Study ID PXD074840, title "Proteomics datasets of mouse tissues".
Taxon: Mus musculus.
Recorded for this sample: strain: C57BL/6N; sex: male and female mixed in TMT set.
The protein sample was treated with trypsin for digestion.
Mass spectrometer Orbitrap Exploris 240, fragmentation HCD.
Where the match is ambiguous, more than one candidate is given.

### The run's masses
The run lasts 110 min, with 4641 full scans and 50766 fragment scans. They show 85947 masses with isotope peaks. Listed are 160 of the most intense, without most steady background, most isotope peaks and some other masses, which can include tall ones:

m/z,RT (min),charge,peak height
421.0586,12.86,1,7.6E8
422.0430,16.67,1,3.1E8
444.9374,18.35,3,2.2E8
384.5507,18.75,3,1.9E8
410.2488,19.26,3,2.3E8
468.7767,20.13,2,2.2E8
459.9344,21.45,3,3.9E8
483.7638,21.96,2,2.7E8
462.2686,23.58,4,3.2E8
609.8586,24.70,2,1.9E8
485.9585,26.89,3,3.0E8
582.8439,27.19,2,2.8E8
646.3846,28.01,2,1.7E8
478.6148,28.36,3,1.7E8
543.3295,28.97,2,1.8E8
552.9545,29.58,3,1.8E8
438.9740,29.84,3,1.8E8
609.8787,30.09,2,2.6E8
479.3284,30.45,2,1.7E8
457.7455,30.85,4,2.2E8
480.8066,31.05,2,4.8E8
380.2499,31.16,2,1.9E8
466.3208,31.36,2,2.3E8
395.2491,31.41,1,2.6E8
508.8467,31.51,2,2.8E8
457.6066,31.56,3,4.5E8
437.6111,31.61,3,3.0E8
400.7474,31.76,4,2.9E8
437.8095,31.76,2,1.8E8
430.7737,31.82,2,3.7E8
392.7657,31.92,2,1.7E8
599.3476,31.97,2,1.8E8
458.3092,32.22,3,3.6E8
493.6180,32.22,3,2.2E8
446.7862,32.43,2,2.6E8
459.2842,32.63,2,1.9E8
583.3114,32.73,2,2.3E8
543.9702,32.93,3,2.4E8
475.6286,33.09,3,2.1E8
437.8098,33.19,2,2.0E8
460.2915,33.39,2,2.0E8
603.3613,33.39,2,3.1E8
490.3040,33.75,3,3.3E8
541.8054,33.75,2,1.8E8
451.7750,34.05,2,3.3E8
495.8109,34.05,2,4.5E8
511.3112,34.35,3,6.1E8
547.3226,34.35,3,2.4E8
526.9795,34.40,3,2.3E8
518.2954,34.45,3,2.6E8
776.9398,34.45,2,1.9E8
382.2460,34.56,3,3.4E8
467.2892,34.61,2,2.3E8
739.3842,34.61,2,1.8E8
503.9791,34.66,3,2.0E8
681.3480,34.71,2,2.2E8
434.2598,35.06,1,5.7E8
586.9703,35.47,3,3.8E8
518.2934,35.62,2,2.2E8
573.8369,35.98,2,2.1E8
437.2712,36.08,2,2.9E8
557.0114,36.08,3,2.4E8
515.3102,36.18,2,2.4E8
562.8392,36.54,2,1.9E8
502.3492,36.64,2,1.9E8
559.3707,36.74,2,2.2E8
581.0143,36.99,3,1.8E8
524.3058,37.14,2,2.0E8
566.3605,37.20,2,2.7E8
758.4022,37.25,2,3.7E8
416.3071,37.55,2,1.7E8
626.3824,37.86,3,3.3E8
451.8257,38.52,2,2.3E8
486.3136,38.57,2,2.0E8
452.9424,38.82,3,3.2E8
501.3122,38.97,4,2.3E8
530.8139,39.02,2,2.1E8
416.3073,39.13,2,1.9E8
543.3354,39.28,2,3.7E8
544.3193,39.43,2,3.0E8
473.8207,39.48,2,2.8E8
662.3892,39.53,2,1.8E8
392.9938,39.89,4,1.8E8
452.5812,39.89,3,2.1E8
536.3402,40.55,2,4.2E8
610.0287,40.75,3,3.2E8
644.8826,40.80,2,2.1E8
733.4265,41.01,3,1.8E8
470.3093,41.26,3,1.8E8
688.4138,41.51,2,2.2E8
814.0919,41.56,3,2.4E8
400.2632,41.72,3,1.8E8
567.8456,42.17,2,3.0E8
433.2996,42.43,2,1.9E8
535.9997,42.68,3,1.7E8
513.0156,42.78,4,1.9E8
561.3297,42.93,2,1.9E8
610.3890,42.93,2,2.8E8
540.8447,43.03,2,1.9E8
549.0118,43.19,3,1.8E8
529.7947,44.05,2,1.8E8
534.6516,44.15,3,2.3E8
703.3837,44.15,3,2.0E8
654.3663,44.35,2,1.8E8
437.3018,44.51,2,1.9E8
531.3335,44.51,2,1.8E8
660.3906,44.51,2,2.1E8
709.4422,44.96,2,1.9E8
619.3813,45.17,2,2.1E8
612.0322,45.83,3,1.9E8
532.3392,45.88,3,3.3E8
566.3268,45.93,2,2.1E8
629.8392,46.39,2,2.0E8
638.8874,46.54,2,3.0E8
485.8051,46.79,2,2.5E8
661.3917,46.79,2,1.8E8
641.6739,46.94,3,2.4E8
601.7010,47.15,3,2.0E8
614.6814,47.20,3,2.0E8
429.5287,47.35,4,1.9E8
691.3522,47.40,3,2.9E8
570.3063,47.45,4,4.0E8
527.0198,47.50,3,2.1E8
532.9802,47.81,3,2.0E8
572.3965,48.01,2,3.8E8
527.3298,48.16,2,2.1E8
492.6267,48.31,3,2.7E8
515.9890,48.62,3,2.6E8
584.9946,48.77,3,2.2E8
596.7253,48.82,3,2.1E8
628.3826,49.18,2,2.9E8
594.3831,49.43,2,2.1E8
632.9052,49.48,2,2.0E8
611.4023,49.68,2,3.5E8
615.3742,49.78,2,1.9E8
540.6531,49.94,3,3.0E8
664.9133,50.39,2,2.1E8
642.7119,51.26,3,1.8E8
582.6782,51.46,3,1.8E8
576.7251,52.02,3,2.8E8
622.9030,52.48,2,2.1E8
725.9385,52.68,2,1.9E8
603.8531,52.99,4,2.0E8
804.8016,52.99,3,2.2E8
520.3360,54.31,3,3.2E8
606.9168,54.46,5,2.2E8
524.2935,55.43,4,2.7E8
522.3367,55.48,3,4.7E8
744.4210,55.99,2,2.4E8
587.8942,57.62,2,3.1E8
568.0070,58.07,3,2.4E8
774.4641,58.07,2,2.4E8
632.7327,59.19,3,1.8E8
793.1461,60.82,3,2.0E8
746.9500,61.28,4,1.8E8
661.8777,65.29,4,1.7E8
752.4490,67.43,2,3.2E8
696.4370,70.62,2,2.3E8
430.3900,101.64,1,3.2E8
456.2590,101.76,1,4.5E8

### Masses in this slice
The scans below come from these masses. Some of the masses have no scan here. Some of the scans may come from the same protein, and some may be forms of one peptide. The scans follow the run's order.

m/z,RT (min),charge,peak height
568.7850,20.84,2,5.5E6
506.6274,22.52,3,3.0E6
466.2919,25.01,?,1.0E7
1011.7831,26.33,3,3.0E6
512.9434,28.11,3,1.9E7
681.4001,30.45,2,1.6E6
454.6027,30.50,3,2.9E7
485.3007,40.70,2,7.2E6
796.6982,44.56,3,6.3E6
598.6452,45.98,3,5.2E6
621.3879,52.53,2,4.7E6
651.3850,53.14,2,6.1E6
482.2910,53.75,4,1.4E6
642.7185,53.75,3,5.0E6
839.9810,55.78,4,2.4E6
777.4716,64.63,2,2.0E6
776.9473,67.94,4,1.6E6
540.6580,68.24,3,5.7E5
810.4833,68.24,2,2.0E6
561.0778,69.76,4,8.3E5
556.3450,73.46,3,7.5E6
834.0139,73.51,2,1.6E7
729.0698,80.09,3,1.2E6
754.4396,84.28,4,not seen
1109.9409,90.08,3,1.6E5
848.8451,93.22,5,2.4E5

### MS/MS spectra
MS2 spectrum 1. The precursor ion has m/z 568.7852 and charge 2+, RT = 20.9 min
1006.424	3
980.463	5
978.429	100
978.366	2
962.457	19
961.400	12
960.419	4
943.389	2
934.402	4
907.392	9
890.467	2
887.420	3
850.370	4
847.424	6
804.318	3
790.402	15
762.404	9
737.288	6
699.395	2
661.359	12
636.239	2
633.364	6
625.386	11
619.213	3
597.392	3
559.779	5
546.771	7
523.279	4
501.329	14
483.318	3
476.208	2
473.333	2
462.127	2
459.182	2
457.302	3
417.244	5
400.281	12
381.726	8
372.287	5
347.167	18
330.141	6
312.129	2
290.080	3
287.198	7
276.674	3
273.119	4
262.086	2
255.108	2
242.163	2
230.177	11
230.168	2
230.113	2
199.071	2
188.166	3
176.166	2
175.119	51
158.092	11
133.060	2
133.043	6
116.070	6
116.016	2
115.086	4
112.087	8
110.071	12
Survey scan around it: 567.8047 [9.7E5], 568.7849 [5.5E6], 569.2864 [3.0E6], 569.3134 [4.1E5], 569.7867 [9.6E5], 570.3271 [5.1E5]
Matched peaks: immonium R-NH3 = 112.087 | immonium C(cam) = 133.043 | y1-NH3 = 158.092 | y1 = 175.119 | int. TC(+57.02) = 262.086 | y2-NH3 = 273.119 | int. C(+57.02)E = 290.080 | y3-NH3 = 330.141 | y3 = 347.167 | a2 = 372.287 | b2 = 400.281 | y4-NH3 = 459.182 | int. C(+57.02)EGD = 462.127 | a3 = 473.333 | y4 = 476.208 | b3-H2O = 483.318 | b3 = 501.329 | prec-H2O 2+ = 559.779 | y5-NH3 = 619.213 | a4 = 633.364 | y5 = 636.239 | b4 = 661.359 | y6 = 737.288 | a5 = 762.404 | b5 = 790.402 | b6 = 847.424 | y7 = 850.370 | b7 = 962.457
Call: (+229.16)-GLTC(+57.02)EGDR - very likely, 90%

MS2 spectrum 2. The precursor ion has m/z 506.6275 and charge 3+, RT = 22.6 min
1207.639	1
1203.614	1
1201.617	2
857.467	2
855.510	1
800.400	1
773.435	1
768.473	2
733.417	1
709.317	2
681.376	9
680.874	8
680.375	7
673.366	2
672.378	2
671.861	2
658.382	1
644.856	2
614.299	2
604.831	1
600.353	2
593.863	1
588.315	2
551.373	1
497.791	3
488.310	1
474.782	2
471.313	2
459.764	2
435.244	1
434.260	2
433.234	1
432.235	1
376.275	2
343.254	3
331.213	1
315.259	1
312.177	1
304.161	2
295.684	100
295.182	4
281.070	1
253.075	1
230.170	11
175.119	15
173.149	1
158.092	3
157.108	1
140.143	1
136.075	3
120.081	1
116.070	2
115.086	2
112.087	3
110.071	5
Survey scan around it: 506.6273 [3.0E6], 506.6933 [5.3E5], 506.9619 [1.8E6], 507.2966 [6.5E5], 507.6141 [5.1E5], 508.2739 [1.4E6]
Matched peaks: immonium R-NH3 = 112.087 | y1-H2O = 157.108 | y1-NH3 = 158.092 | y1 = 175.119 | whole tag = 230.170 | y2 = 304.161 | a1 = 315.259 | y3 2+ = 331.213 | b1 = 343.254 | y5 2+ = 459.764 | b2 = 471.313 | y7 2+ = 588.315 | b3 = 600.353 | b7 2+ = 672.378 | y4-NH3 = 773.435
Call: (+229.16)-LQEQEK(+229.16)ER - near certain, 99%

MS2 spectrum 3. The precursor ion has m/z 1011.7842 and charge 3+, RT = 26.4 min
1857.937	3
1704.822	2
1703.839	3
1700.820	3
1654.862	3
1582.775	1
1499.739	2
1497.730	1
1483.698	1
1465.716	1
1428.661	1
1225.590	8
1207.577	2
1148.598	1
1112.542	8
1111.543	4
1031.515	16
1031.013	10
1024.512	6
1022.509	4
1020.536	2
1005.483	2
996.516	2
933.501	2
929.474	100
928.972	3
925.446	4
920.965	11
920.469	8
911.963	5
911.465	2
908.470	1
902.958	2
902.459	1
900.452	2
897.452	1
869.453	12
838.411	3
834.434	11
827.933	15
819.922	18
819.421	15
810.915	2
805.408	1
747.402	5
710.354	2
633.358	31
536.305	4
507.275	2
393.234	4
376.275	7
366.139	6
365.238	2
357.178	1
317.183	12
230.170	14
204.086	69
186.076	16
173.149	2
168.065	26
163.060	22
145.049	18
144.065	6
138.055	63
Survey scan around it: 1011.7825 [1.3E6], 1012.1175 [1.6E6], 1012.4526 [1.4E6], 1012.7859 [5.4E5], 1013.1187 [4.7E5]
Matched peaks: HexNAc fragment oxonium = 138.055 | HexNAc fragment oxonium = 144.065 | HexNAc-2H2O oxonium = 168.065 | HexNAc-H2O oxonium = 186.076 | HexNAc oxonium = 204.086 | whole tag = 230.170 | y3 2+ = 317.183 | a1 = 365.238 | HexHexNAc oxonium = 366.139 | y1 = 376.275 | b1 = 393.234 | b2 = 507.275 | y2 = 536.305 | y3 = 633.358 | y4 = 747.402 | Y0 2+ = 827.933 | y5 = 834.434 | b6 = 908.470 | Y1 2+ = 929.474 | y6 = 933.501 | b7-NH3 = 1005.483 | y7 = 1020.536 | b7 = 1022.509 | Y2 2+ = 1031.013 | Y2 2+ M+1 = 1031.515 | y8 = 1148.598 | Y0 = 1654.862 | Y1 = 1857.937
Call: (+229.16)-YNQSVSNPC(+57.02)K(+229.16) carrying about 1378 Da of N-glycan of unsettled composition - very likely, 90%

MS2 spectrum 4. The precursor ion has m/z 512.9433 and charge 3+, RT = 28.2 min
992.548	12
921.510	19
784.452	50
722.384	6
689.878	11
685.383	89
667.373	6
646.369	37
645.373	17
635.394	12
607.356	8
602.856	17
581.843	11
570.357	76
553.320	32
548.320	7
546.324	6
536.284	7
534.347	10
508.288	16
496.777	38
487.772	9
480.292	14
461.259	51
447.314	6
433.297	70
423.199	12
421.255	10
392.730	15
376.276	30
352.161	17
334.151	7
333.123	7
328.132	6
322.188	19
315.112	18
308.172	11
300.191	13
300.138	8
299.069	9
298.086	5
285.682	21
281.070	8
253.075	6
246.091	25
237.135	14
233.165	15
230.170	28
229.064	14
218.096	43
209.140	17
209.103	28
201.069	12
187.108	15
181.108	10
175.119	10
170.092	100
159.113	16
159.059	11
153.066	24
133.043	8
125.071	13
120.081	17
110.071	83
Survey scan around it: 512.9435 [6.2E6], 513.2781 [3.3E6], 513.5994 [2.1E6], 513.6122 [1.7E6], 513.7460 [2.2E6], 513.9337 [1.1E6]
Matched peaks: nothing assigned
Call: no reliable match

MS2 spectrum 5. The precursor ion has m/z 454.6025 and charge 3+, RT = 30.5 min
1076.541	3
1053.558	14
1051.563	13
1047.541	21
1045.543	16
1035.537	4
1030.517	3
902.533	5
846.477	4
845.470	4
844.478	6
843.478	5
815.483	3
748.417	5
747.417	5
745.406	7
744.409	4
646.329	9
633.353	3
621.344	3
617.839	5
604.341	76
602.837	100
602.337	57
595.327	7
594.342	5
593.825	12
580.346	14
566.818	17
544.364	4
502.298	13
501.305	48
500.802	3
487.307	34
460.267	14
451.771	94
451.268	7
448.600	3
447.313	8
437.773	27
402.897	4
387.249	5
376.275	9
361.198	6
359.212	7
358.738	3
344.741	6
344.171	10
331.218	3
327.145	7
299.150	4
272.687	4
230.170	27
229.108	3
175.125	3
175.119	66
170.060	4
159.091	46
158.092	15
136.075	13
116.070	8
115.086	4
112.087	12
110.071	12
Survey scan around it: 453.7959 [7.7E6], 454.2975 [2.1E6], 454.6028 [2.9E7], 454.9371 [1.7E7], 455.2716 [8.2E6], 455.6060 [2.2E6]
Matched peaks: immonium R-NH3 = 112.087 | y1-NH3 = 158.092 | immonium W = 159.091 | y1 = 175.119 | whole tag = 230.170 | a1 = 331.218 | y2-NH3 = 344.171 | b2 2+ = 358.738 | b1 = 359.212 | y2 = 361.198 | b3 2+ = 387.249 | prec-H2O 3+ = 448.600 | b4 2+ = 451.771 | y3 = 460.267 | b5 2+ = 501.305 | y6 2+ = 502.298 | b6 2+ = 594.342 | y5 = 646.329 | b4 = 902.533
Call: (+229.16)-EK(+229.16)GEVWR - near certain, 99%

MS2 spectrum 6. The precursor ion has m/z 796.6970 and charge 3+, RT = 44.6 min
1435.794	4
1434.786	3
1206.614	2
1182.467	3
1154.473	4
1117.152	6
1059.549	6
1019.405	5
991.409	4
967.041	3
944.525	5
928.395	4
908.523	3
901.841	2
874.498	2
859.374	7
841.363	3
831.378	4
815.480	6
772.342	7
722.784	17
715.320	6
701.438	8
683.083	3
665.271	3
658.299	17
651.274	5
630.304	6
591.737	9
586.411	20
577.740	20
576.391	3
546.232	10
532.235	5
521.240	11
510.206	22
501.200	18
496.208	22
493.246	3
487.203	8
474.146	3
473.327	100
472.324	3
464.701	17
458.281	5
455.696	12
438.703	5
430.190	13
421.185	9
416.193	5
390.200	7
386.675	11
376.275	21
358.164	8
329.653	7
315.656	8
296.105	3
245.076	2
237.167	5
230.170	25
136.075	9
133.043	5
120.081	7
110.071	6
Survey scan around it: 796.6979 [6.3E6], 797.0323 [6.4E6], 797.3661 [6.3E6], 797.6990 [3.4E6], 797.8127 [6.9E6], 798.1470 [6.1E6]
Matched peaks: immonium H = 110.071 | immonium F = 120.081 | immonium C(cam) = 133.043 | immonium Y = 136.075 | whole tag = 230.170 | y2 2+ = 237.167 | int. DE = 245.076 | b3 2+ = 329.653 | b4 2+ = 358.164 | y1 = 376.275 | b5 2+ = 386.675 | b1 = 390.200 | b6-H2O 2+ = 421.185 | b6 2+ = 430.190 | y2 = 473.327 | int. DEND = 474.146 | a2 = 493.246 | b7-H2O 2+ = 501.200 | b7 2+ = 510.206 | b2 = 521.240 | y3 = 586.411 | b8 2+ = 591.737 | a3 = 630.304 | b3 = 658.299 | b9 2+ = 665.271 | y4 = 701.438 | b4 = 715.320 | b10 2+ = 722.784 | b5 = 772.342 | y5 = 815.480 | a6 = 831.378 | b6-H2O = 841.363 | b6 = 859.374 | b13 2+ = 901.841 | y6 = 944.525 | a7 = 991.409 | b7 = 1019.405 | y7 = 1059.549 | a8 = 1154.473 | b8 = 1182.467 | y8 = 1206.614
Call: (+229.16)-C(+57.02)MHGGSC(+57.02)YFDENDLPK(+229.16) - near certain, 99%

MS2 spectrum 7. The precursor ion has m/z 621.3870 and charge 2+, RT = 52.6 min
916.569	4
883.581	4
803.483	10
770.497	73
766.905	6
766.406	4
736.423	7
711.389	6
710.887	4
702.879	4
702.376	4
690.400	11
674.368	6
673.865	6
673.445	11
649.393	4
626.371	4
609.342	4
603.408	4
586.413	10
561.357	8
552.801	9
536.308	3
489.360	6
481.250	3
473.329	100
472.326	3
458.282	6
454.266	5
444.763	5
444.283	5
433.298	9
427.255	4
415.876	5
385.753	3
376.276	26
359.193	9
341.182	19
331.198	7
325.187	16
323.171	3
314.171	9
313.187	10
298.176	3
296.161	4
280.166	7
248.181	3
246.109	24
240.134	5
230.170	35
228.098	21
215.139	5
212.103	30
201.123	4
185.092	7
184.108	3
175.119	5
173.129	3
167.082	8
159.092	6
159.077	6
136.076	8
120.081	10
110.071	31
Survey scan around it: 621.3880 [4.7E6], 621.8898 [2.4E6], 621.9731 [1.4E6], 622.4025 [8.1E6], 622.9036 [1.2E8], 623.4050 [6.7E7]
Matched peaks: b2 = 159.077 | int. PS-H2O = 167.082 | int. SL-CO = 173.129 | int. PS = 185.092 | int. SL = 201.123 | b3-H2O = 228.098 | whole tag = 230.170 | b3 = 246.109 | int. LPS-H2O = 280.166 | int. LPS = 298.176 | a4 = 331.198 | b4-H2O = 341.182 | b4 = 359.193 | y1 = 376.276 | y5 2+ = 385.753 | b5-H2O = 454.266 | y2 = 473.329 | y3 = 586.413 | y4 = 673.445 | y5 = 770.497 | y6 = 883.581
Call: TGSLLPSLPK(+229.16) - near certain, 99%

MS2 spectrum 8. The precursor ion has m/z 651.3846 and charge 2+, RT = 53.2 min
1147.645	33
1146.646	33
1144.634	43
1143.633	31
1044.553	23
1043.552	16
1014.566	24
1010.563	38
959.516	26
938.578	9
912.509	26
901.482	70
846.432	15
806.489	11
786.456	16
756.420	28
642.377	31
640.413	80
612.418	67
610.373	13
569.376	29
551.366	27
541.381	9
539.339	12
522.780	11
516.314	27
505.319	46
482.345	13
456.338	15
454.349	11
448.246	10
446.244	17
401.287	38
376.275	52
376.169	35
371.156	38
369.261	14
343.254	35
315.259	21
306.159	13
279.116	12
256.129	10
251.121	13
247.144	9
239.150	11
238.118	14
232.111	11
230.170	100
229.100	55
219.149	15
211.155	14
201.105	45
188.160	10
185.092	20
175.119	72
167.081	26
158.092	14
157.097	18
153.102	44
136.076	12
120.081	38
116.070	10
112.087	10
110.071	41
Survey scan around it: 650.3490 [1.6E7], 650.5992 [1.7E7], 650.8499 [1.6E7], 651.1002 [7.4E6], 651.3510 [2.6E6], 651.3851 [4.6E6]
Matched peaks: immonium R-NH3 = 112.087 | y1-NH3 = 158.092 | y1 = 175.119 | whole tag = 230.170 | a1 = 315.259 | b1 = 343.254 | y3 = 401.287 | b2 = 456.338 | y4 = 516.314 | prec-H2O 2+ = 642.377 | b5 = 786.456 | y7 = 846.432 | b6 = 901.482 | y8 = 959.516 | b7 = 1014.566
Call: (+229.16)-ILSQDDLLR - near certain, 99%

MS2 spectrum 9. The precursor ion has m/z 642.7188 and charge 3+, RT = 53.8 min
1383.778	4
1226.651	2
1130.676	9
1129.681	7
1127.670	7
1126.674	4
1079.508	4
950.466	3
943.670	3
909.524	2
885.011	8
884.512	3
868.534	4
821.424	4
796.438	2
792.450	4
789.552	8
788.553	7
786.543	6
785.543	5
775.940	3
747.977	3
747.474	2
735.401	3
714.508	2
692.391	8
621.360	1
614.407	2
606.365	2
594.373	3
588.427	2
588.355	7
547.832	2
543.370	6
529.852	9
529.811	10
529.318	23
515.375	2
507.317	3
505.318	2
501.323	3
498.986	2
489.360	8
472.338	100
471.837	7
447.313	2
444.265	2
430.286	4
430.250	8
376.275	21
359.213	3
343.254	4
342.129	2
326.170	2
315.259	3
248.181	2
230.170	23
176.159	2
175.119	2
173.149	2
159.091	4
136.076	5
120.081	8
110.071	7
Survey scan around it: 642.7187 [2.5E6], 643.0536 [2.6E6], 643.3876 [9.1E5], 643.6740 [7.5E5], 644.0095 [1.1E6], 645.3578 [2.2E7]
Matched peaks: whole tag = 230.170 | a1 = 315.259 | b1 = 343.254 | y1 = 376.275 | b2 = 430.286 | a3 = 515.375 | y7 2+ = 529.811 | b3 = 543.370 | y3 = 588.355 | y10 2+ = 692.391 | b12 2+ = 775.940 | y12 2+ = 792.450 | b6 = 868.534 | y10 = 1383.778
Call: (+229.16)-ISIPLDSNLRPDK(+229.16) - near certain, 99%

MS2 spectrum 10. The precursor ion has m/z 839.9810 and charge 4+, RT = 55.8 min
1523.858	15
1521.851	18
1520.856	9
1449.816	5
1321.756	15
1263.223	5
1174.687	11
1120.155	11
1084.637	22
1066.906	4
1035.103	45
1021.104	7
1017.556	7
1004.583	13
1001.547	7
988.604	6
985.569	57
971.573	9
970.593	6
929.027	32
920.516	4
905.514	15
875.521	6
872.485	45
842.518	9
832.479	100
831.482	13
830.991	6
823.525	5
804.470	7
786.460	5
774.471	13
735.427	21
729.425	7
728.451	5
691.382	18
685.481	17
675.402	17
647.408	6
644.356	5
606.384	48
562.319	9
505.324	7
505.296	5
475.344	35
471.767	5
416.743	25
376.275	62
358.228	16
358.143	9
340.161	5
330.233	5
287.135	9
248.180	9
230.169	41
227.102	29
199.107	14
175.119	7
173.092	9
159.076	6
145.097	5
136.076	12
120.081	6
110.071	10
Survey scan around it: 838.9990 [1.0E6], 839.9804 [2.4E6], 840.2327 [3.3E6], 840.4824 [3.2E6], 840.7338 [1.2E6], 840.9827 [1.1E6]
Matched peaks: nothing assigned
Call: none found

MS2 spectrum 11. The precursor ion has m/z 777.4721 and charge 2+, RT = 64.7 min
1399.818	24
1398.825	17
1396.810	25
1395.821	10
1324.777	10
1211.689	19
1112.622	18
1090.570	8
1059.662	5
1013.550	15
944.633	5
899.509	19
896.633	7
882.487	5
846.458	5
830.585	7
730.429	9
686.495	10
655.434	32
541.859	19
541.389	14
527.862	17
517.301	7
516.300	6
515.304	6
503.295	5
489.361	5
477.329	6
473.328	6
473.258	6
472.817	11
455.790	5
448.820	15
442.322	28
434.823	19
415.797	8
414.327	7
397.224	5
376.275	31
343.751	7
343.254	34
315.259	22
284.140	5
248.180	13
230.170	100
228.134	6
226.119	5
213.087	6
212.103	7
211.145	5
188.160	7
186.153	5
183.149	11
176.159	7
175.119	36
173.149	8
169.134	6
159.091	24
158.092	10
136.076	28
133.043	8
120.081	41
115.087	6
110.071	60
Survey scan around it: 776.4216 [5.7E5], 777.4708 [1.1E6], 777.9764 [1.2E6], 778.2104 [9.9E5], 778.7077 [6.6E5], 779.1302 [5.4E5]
Matched peaks: y1-NH3 = 158.092 | immonium W = 159.091 | y1 = 175.119 | whole tag = 230.170 | a1 = 315.259 | b1 = 343.254 | int. PWL = 397.224 | a2 = 414.327 | b2 = 442.322 | y4 = 503.295 | b3 = 541.389 | b4 = 655.434 | y7-NH3 = 882.487 | y7 = 899.509 | y8 = 1013.550 | y9 = 1112.622 | y10 = 1211.689
Call: (+229.16)-LVVNPWLTQVR - near certain, 99%

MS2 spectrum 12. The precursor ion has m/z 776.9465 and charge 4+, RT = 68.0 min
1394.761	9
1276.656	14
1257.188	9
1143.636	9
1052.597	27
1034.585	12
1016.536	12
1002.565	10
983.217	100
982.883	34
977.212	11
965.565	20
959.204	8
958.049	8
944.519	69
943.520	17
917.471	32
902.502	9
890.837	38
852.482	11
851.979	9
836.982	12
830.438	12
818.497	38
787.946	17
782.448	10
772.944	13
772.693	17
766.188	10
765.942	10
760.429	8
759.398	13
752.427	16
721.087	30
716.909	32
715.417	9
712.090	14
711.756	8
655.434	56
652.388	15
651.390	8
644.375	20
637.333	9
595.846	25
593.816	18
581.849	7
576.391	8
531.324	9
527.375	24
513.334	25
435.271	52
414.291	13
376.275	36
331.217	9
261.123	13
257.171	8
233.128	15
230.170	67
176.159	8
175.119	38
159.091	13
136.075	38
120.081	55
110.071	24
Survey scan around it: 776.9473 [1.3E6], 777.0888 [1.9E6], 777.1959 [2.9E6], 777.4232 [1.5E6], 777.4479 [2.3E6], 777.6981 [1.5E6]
Matched peaks: immonium F = 120.081 | y1 = 175.119 | whole tag = 230.170 | b1 = 331.217 | y3 = 435.271 | b5 2+ = 531.324 | b6 2+ = 595.846 | y9 2+ = 651.390 | b7 2+ = 652.388 | b8 2+ = 716.909 | b13 3+ = 721.087 | b9 2+ = 752.427 | y6 = 760.429 | y11 2+ = 765.942 | prec-NH3 4+ = 772.693 | prec-NH3 4+ M+1 = 772.944 | b15 3+ = 782.448 | b10 2+ = 787.946 | y7-NH3 = 830.438 | y13 2+ = 836.982 | b11 2+ = 851.979 | b11 2+ M+1 = 852.482 | b18 3+ = 890.837 | b12 2+ = 902.502 | y8 = 944.519 | y15 2+ = 958.049
Call: (+229.16)-TIMK(+229.16)EELEAAQTK(+229.16)PSPLDLFR - near certain, 99%

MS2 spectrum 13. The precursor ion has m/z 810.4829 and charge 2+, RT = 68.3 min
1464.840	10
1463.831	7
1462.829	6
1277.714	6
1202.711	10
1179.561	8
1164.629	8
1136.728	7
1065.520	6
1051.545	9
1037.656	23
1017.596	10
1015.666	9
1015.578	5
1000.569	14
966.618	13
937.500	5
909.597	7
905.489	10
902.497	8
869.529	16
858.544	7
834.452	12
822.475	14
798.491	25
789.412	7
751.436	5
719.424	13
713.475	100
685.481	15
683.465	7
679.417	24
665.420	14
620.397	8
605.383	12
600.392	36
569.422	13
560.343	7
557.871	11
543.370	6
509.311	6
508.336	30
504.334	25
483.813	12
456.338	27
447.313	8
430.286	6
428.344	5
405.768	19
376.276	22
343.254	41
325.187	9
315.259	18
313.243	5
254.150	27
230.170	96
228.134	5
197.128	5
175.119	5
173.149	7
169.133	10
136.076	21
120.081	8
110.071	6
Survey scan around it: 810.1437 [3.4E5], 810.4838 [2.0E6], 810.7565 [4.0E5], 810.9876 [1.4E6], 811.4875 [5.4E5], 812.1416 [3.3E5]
Matched peaks: immonium F = 120.081 | whole tag = 230.170 | a1 = 315.259 | b1 = 343.254 | a2 = 428.344 | b2 = 456.338 | int. AMK(+229.16) = 560.343 | b3 = 569.422 | y3 = 620.397 | b8 2+ = 679.417 | b4 = 683.465 | b9-NH3 2+ = 719.424 | y4 = 751.436 | b5 = 798.491 | y5 = 822.475 | b6 = 869.529 | y6 = 937.500 | b7 = 1000.569 | y7 = 1051.545 | y8 = 1164.629 | y9 = 1277.714
Call: (+229.16)-LIINDAMK(+229.16)PF - near certain, 99%

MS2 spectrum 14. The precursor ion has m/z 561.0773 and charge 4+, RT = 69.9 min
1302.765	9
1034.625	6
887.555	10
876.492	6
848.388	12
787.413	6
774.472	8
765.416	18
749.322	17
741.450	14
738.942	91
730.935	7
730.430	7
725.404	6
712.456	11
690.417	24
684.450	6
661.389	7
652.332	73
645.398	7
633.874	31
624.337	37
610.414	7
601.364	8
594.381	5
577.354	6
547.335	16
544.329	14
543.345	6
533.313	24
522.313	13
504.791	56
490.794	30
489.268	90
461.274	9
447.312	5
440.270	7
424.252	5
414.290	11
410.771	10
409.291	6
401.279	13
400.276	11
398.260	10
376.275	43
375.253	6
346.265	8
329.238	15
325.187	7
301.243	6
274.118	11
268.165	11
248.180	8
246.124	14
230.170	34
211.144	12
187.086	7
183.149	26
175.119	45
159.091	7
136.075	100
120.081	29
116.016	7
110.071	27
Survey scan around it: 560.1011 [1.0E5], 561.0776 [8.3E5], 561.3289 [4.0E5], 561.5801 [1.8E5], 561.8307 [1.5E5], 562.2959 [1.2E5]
Matched peaks: immonium H = 110.071 | immonium F = 120.081 | immonium Y = 136.075 | y1 = 175.119 | int. LP-CO = 183.149 | int. LP = 211.144 | whole tag = 230.170 | a1 = 301.243 | int. PLN = 325.187 | b1 = 329.238 | a2 = 461.274 | b2 = 489.268 | y4 = 522.313 | a3 = 624.337 | y10 2+ = 633.874 | b3 = 652.332 | y5-NH3 = 661.389 | y11 2+ = 690.417 | y12-NH3 2+ = 730.430 | y12-NH3 2+ M+1 = 730.935 | y12 2+ = 738.942 | b4 = 765.416 | y6-NH3 = 774.472 | y7-NH3 = 887.555 | y8-NH3 = 1034.625
Call: (+229.16)-VC(+57.02)YLPLNTFLLRPLHR - near certain, 99%

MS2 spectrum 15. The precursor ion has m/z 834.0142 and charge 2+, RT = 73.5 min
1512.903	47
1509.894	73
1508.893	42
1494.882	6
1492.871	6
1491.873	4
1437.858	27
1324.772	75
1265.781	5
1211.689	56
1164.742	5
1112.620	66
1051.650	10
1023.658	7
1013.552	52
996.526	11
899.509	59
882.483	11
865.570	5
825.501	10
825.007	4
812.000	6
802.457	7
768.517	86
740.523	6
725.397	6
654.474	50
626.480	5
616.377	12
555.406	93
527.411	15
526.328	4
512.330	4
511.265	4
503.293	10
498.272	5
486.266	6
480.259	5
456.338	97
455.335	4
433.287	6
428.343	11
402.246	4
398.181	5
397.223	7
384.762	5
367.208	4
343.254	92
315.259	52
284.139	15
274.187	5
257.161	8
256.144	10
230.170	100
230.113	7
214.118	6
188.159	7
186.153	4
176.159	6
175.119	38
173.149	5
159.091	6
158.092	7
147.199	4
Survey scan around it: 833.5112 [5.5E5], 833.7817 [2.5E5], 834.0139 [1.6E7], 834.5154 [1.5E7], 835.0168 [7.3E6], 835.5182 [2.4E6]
Against scan 11, this peptide measures about 113.08 Da heavier. The peaks in common include that scan's b1, y1, y4, y7, y8, y9 and y10. Shifted by that mass: that scan's b2 to 555.406 (b3 here), b3 to 654.474 (b4 here), b4 to 768.517 (b5 here).
Matched peaks: y1-NH3 = 158.092 | immonium W = 159.091 | y1 = 175.119 | int. VN = 214.118 | int. TQ = 230.113 | whole tag = 230.170 | int. PW-CO = 256.144 | y2-NH3 = 257.161 | y2 = 274.187 | int. PW = 284.139 | a1 = 315.259 | b1 = 343.254 | int. PWL = 397.223 | int. NPW = 398.181 | y3 = 402.246 | a2 = 428.343 | b2 = 456.338 | y4-NH3 = 486.266 | y8-H2O 2+ = 498.272 | y4 = 503.293 | int. NPWL = 511.265 | a3 = 527.411 | b3 = 555.406 | y5 = 616.377 | a4 = 626.480 | b4 = 654.474 | int. PWLTQV = 725.397 | a5 = 740.523 | b5 = 768.517 | y6 = 802.457 | prec-H2O 2+ = 825.007 | prec-NH3 2+ = 825.501 | b6 = 865.570 | y7-NH3 = 882.483 | y7 = 899.509 | y8-NH3 = 996.526 | y8 = 1013.552 | a7 = 1023.658 | b7 = 1051.650 | y9 = 1112.620 | b8 = 1164.742 | y10 = 1211.689 | b9 = 1265.781 | y11 = 1324.772
Call: (+229.16)-LLVVNPWLTQVR - near certain, 99%

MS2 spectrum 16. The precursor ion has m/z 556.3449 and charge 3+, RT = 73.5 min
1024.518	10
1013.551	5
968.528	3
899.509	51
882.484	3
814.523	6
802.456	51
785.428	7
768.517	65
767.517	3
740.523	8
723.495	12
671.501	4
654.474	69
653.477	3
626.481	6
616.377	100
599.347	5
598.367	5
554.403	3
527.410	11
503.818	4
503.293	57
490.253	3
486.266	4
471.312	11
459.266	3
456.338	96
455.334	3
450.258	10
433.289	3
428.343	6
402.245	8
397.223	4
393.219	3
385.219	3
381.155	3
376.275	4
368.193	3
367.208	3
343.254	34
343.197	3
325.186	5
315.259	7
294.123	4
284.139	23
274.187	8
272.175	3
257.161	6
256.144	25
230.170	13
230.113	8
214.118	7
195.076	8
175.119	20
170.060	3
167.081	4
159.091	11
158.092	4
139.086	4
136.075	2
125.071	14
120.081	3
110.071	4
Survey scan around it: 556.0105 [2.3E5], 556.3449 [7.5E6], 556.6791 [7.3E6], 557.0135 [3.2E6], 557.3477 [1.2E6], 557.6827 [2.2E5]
Same neutral mass as scan 15, in a different charge state and at about the same time. The peaks in common include scan 15's y1, y2, y3, y4, y5, y6, y7 and y8.
Matched peaks: y1-NH3 = 158.092 | immonium W = 159.091 | y1 = 175.119 | int. VN = 214.118 | int. TQ = 230.113 | whole tag = 230.170 | int. PW-CO = 256.144 | y2-NH3 = 257.161 | y2 = 274.187 | int. PW = 284.139 | a1 = 315.259 | int. LTQ-H2O = 325.186 | int. LTQ = 343.197 | b1 = 343.254 | y3-NH3 = 385.219 | y6-NH3 2+ = 393.219 | int. PWL = 397.223 | y3 = 402.245 | a2 = 428.343 | y7 2+ = 450.258 | b2 = 456.338 | y4-NH3 = 486.266 | y4 = 503.293 | a3 = 527.410 | y5-H2O = 598.367 | y5-NH3 = 599.347 | y5 = 616.377 | a4 = 626.481 | b4 = 654.474 | a5 = 740.523 | b5 = 768.517 | y6-NH3 = 785.428 | y6 = 802.456 | y7-NH3 = 882.484 | y7 = 899.509 | y8 = 1013.551
Call: (+229.16)-LLVVNPWLTQVR - near certain, 99%

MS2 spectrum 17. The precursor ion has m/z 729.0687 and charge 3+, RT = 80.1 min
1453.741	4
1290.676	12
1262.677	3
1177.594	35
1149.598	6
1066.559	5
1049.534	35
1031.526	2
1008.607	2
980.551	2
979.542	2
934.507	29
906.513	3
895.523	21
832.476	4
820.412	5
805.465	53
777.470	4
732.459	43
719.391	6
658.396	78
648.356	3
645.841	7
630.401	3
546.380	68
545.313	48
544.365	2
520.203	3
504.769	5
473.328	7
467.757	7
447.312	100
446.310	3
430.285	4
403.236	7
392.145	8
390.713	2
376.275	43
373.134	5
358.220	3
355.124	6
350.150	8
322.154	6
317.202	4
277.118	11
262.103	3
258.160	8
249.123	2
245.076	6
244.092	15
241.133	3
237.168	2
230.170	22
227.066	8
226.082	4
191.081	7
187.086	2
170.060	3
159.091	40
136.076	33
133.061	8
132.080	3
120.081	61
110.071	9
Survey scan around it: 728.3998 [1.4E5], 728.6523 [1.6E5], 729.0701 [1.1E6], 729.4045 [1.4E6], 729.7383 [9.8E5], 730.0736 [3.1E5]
Matched peaks: immonium F = 120.081 | immonium Y = 136.076 | immonium W = 159.091 | int. ED-H2O = 227.066 | whole tag = 230.170 | int. DQ = 244.092 | int. ED = 245.076 | int. FE-CO = 249.123 | int. FE = 277.118 | b1 = 317.202 | int. YW-CO = 322.154 | int. YW = 350.150 | int. EDQ-H2O = 355.124 | y4-NH3 2+ = 358.220 | int. EDQ = 373.134 | y1 = 376.275 | int. FED = 392.145 | b2 = 430.285 | y2 = 447.312 | int. FEDQ = 520.203 | b3 = 545.313 | y3 = 546.380 | a4 = 630.401 | b4 = 658.396 | y4 = 732.459 | a5 = 777.470 | b5 = 805.465 | y5 = 895.523 | a6 = 906.513 | b6 = 934.507 | y6 = 1008.607 | b7-H2O = 1031.526 | b7 = 1049.534 | a8 = 1149.598 | b8 = 1177.594 | a9 = 1262.677 | b9 = 1290.676 | b10 = 1453.741
Call: (+229.16)-SLDIFEDQLYWVAK(+229.16) - near certain, 99%

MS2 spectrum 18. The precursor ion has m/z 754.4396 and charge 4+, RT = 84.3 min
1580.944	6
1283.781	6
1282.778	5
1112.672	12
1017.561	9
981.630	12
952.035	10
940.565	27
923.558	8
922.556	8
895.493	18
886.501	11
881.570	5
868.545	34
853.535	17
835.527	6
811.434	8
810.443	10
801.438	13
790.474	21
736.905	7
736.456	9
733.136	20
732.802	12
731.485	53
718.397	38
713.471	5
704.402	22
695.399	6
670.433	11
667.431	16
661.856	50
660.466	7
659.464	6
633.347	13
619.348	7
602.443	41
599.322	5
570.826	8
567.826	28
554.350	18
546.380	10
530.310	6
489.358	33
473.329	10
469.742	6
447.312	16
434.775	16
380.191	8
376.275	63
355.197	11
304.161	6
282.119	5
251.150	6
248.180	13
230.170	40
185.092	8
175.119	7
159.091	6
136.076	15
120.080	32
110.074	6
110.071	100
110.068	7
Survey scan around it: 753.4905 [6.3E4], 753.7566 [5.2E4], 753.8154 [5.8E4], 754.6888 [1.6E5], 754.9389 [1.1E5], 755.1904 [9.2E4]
Matched peaks: immonium H = 110.071 | int. PS = 185.092 | whole tag = 230.170 | int. LH = 251.150 | int. SHG = 282.119 | int. GIPS = 355.197 | y1 = 376.275 | int. LHE = 380.191 | y5 2+ = 434.775 | y2 = 489.358 | b9-H2O 2+ = 530.310 | b4 = 554.350 | b10 2+ = 567.826 | int. PSIGIM = 599.322 | y3 = 602.443 | b11 2+ = 633.347 | b12 2+ = 661.856 | b5 = 667.431 | y4-H2O = 713.471 | b13 2+ = 718.397 | y4 = 731.485 | b6-H2O = 736.456 | y12 2+ = 790.474 | b15-H2O 2+ = 801.438 | b15 2+ = 810.443 | b7-H2O = 835.527 | b7 = 853.535 | y5 = 868.545 | y23 3+ = 886.501 | b17 2+ = 895.493 | b8-H2O = 922.556 | b8-H2O M+1 = 923.558 | b8 = 940.565 | b18 2+ = 952.035 | y6 = 981.630 | b19 2+ = 1017.561 | y7 = 1112.672 | y9 = 1282.778 | y9 M+1 = 1283.781
Call: (+229.16)-AGPVLSVSHGMGIPSIGIMLHELIK(+229.16) - near certain, 99%

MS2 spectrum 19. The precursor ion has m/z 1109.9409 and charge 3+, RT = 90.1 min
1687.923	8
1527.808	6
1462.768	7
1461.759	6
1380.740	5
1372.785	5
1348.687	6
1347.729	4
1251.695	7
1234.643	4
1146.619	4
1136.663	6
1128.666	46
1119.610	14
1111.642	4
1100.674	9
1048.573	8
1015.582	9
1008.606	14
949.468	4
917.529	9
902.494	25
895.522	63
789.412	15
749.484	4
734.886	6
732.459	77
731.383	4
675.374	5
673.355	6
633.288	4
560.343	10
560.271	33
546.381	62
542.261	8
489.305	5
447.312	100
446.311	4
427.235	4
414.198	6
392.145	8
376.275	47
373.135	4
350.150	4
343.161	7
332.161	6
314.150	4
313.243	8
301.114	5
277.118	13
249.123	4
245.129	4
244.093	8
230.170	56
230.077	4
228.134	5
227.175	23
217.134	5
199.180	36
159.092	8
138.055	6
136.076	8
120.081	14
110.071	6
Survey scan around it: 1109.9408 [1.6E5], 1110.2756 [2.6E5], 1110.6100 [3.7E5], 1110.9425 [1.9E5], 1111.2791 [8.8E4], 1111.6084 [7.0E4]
Compared with scan 17, the neutral mass is about 1142.62 Da heavier. The peaks in common include that scan's y1, y2, y3, y4, y5 and y6. Shifted by that mass: scan 17's b3 to 1687.923 (b13 here).
Matched peaks: immonium F = 120.081 | immonium Y = 136.076 | immonium W = 159.092 | a2 = 199.180 | int. PF-CO = 217.134 | b2 = 227.175 | int. IN = 228.134 | int. ND = 230.077 | whole tag = 230.170 | int. DQ = 244.093 | int. PF = 245.129 | int. FE-CO = 249.123 | int. FE = 277.118 | int. NDA = 301.114 | int. PFS-H2O = 314.150 | int. PFS = 332.161 | int. IND = 343.161 | int. YW = 350.150 | int. EDQ = 373.135 | y1 = 376.275 | int. FED = 392.145 | int. INDA = 414.198 | y2 = 447.312 | int. MK(+229.16) = 489.305 | y3 = 546.381 | int. PFSLD = 560.271 | int. AMK(+229.16) = 560.343 | int. PFSLDI = 673.355 | y4 = 732.459 | y5 = 895.522 | y6 = 1008.606 | a8 = 1100.674 | b8-NH3 = 1111.642 | b8 = 1128.666 | y7 = 1136.663 | y8 = 1251.695 | b10 = 1372.785 | y9 = 1380.740 | y10 = 1527.808 | b13 = 1687.923
Call: LIINDAMK(+229.16)PFSLDIFEDQLYWVAK(+229.16) - near certain, 99%

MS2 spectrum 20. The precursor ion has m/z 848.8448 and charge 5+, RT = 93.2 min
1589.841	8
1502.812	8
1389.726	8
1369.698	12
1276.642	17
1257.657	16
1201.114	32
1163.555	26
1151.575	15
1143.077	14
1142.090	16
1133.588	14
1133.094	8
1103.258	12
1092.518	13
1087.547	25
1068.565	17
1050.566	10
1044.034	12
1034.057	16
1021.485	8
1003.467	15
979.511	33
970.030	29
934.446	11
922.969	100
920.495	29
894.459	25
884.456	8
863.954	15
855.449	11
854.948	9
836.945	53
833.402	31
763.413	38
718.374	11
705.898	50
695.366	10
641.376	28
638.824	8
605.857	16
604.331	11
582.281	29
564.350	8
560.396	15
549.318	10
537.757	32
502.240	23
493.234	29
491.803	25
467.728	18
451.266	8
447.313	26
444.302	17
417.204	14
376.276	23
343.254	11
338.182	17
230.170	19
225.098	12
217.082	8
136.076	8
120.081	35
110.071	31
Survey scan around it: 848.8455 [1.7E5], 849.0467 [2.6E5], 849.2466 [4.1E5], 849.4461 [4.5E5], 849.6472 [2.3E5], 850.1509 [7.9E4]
Matched peaks: immonium H = 110.071 | immonium F = 120.081 | int. DT = 217.082 | int. SH = 225.098 | whole tag = 230.170 | int. ISH = 338.182 | b1 = 343.254 | y1 = 376.276 | b2 = 444.302 | y2 = 447.313 | int. LISH = 451.266 | y6 2+ = 491.803 | y7 2+ = 549.318 | y3 = 560.396 | b3 = 604.331 | y8 2+ = 605.857 | y9 2+ = 641.376 | y10 2+ = 705.898 | b4 = 718.374 | y11 2+ = 763.413 | b5 = 833.402 | y12 2+ = 836.945 | b14-H2O 2+ = 854.948 | b14-H2O 2+ M+1 = 855.449 | b14 2+ = 863.954 | y21 3+ = 884.456 | y13 2+ = 894.459 | b15 2+ = 920.495 | y14 2+ = 922.969 | b6 = 934.446 | b16 2+ = 970.030 | y15 2+ = 979.511 | b7-H2O = 1003.467 | b7 = 1021.485 | b17 2+ = 1034.057 | y16 2+ = 1044.034 | b18-H2O 2+ = 1068.565 | y17 2+ = 1087.547 | b8 = 1092.518 | b19-H2O 2+ = 1133.094 | b19-NH3 2+ = 1133.588 | b19 2+ = 1142.090 | y18 2+ = 1151.575 | b9 = 1163.555 | y19 2+ = 1201.114 | y20 2+ = 1257.657 | b10 = 1276.642 | y22 2+ = 1369.698 | b11 = 1389.726 | b12 = 1502.812 | b13 = 1589.841
Call: (+229.16)-LTC(+57.02)NDTSAALLISHIVQSEIGDFDEALDREHLAK(+229.16) - near certain, 99%

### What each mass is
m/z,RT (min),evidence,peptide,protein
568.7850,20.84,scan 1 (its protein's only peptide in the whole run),(+229.16)-GLTC(+57.02)EGDR,Clps (rests on one peptide)
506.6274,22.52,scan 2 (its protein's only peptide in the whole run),(+229.16)-LQEQEK(+229.16)ER,Hgs (rests on one peptide)
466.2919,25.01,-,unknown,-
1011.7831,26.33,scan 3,(+229.16)-YNQSVSNPC(+57.02)K(+229.16) plus an N-glycan near 1378 Da; its composition is open,Lrp2
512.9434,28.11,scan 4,unknown,-
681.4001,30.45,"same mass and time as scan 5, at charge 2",(+229.16)-EK(+229.16)GEVWR,Lrp2
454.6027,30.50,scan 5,(+229.16)-EK(+229.16)GEVWR,Lrp2
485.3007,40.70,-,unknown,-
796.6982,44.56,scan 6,(+229.16)-C(+57.02)MHGGSC(+57.02)YFDENDLPK(+229.16),Lrp2
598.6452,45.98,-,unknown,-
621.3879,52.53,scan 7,TGSLLPSLPK(+229.16),Lrp2
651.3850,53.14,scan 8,(+229.16)-ILSQDDLLR,Slc22a19 (or a close relative)
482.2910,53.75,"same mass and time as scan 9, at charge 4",(+229.16)-ISIPLDSNLRPDK(+229.16),Slc22a19
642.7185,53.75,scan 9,(+229.16)-ISIPLDSNLRPDK(+229.16),Slc22a19
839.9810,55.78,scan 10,unknown,-
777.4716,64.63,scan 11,(+229.16)-LVVNPWLTQVR,Lrp2
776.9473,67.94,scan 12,(+229.16)-TIMK(+229.16)EELEAAQTK(+229.16)PSPLDLFR,Slc22a19
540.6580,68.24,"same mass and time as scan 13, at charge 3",(+229.16)-LIINDAMK(+229.16)PF,Lrp2
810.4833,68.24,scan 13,(+229.16)-LIINDAMK(+229.16)PF,Lrp2
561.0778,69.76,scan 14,(+229.16)-VC(+57.02)YLPLNTFLLRPLHR,Farp1
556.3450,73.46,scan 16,(+229.16)-LLVVNPWLTQVR,Lrp2
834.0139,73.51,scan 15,(+229.16)-LLVVNPWLTQVR,Lrp2
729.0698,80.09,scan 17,(+229.16)-SLDIFEDQLYWVAK(+229.16),Lrp2
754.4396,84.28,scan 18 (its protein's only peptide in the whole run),(+229.16)-AGPVLSVSHGMGIPSIGIMLHELIK(+229.16),Upp1 (rests on one peptide)
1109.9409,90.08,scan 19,LIINDAMK(+229.16)PFSLDIFEDQLYWVAK(+229.16),Lrp2
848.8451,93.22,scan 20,(+229.16)-LTC(+57.02)NDTSAALLISHIVQSEIGDFDEALDREHLAK(+229.16),Farp1

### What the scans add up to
- Scans 3, 5, 6, 7, 11, 13, 15, 16, 17 and 19: 9 peptides of Low-density lipoprotein receptor-related protein 2 (Lrp2, A2ARV4). These scans cover residues 4268-4298, 4310-4321, 4328-4337, 4385-4400 and 4452-4461 of its 4660 residues.
- Scans 8, 9 and 12: 3 peptides of Solute carrier family 22 member 19 (Slc22a19, Q8VCA0). These scans cover residues 66-87 and 322-342 of its 551 residues. 1 of the peptides could also come from a close relative.
- Scans 14 and 20: 2 peptides of FERM, ARHGEF and pleckstrin domain-containing protein 1 (Farp1, F8VPU2). These scans cover residues 149-182 and 676-691 of its 1048 residues.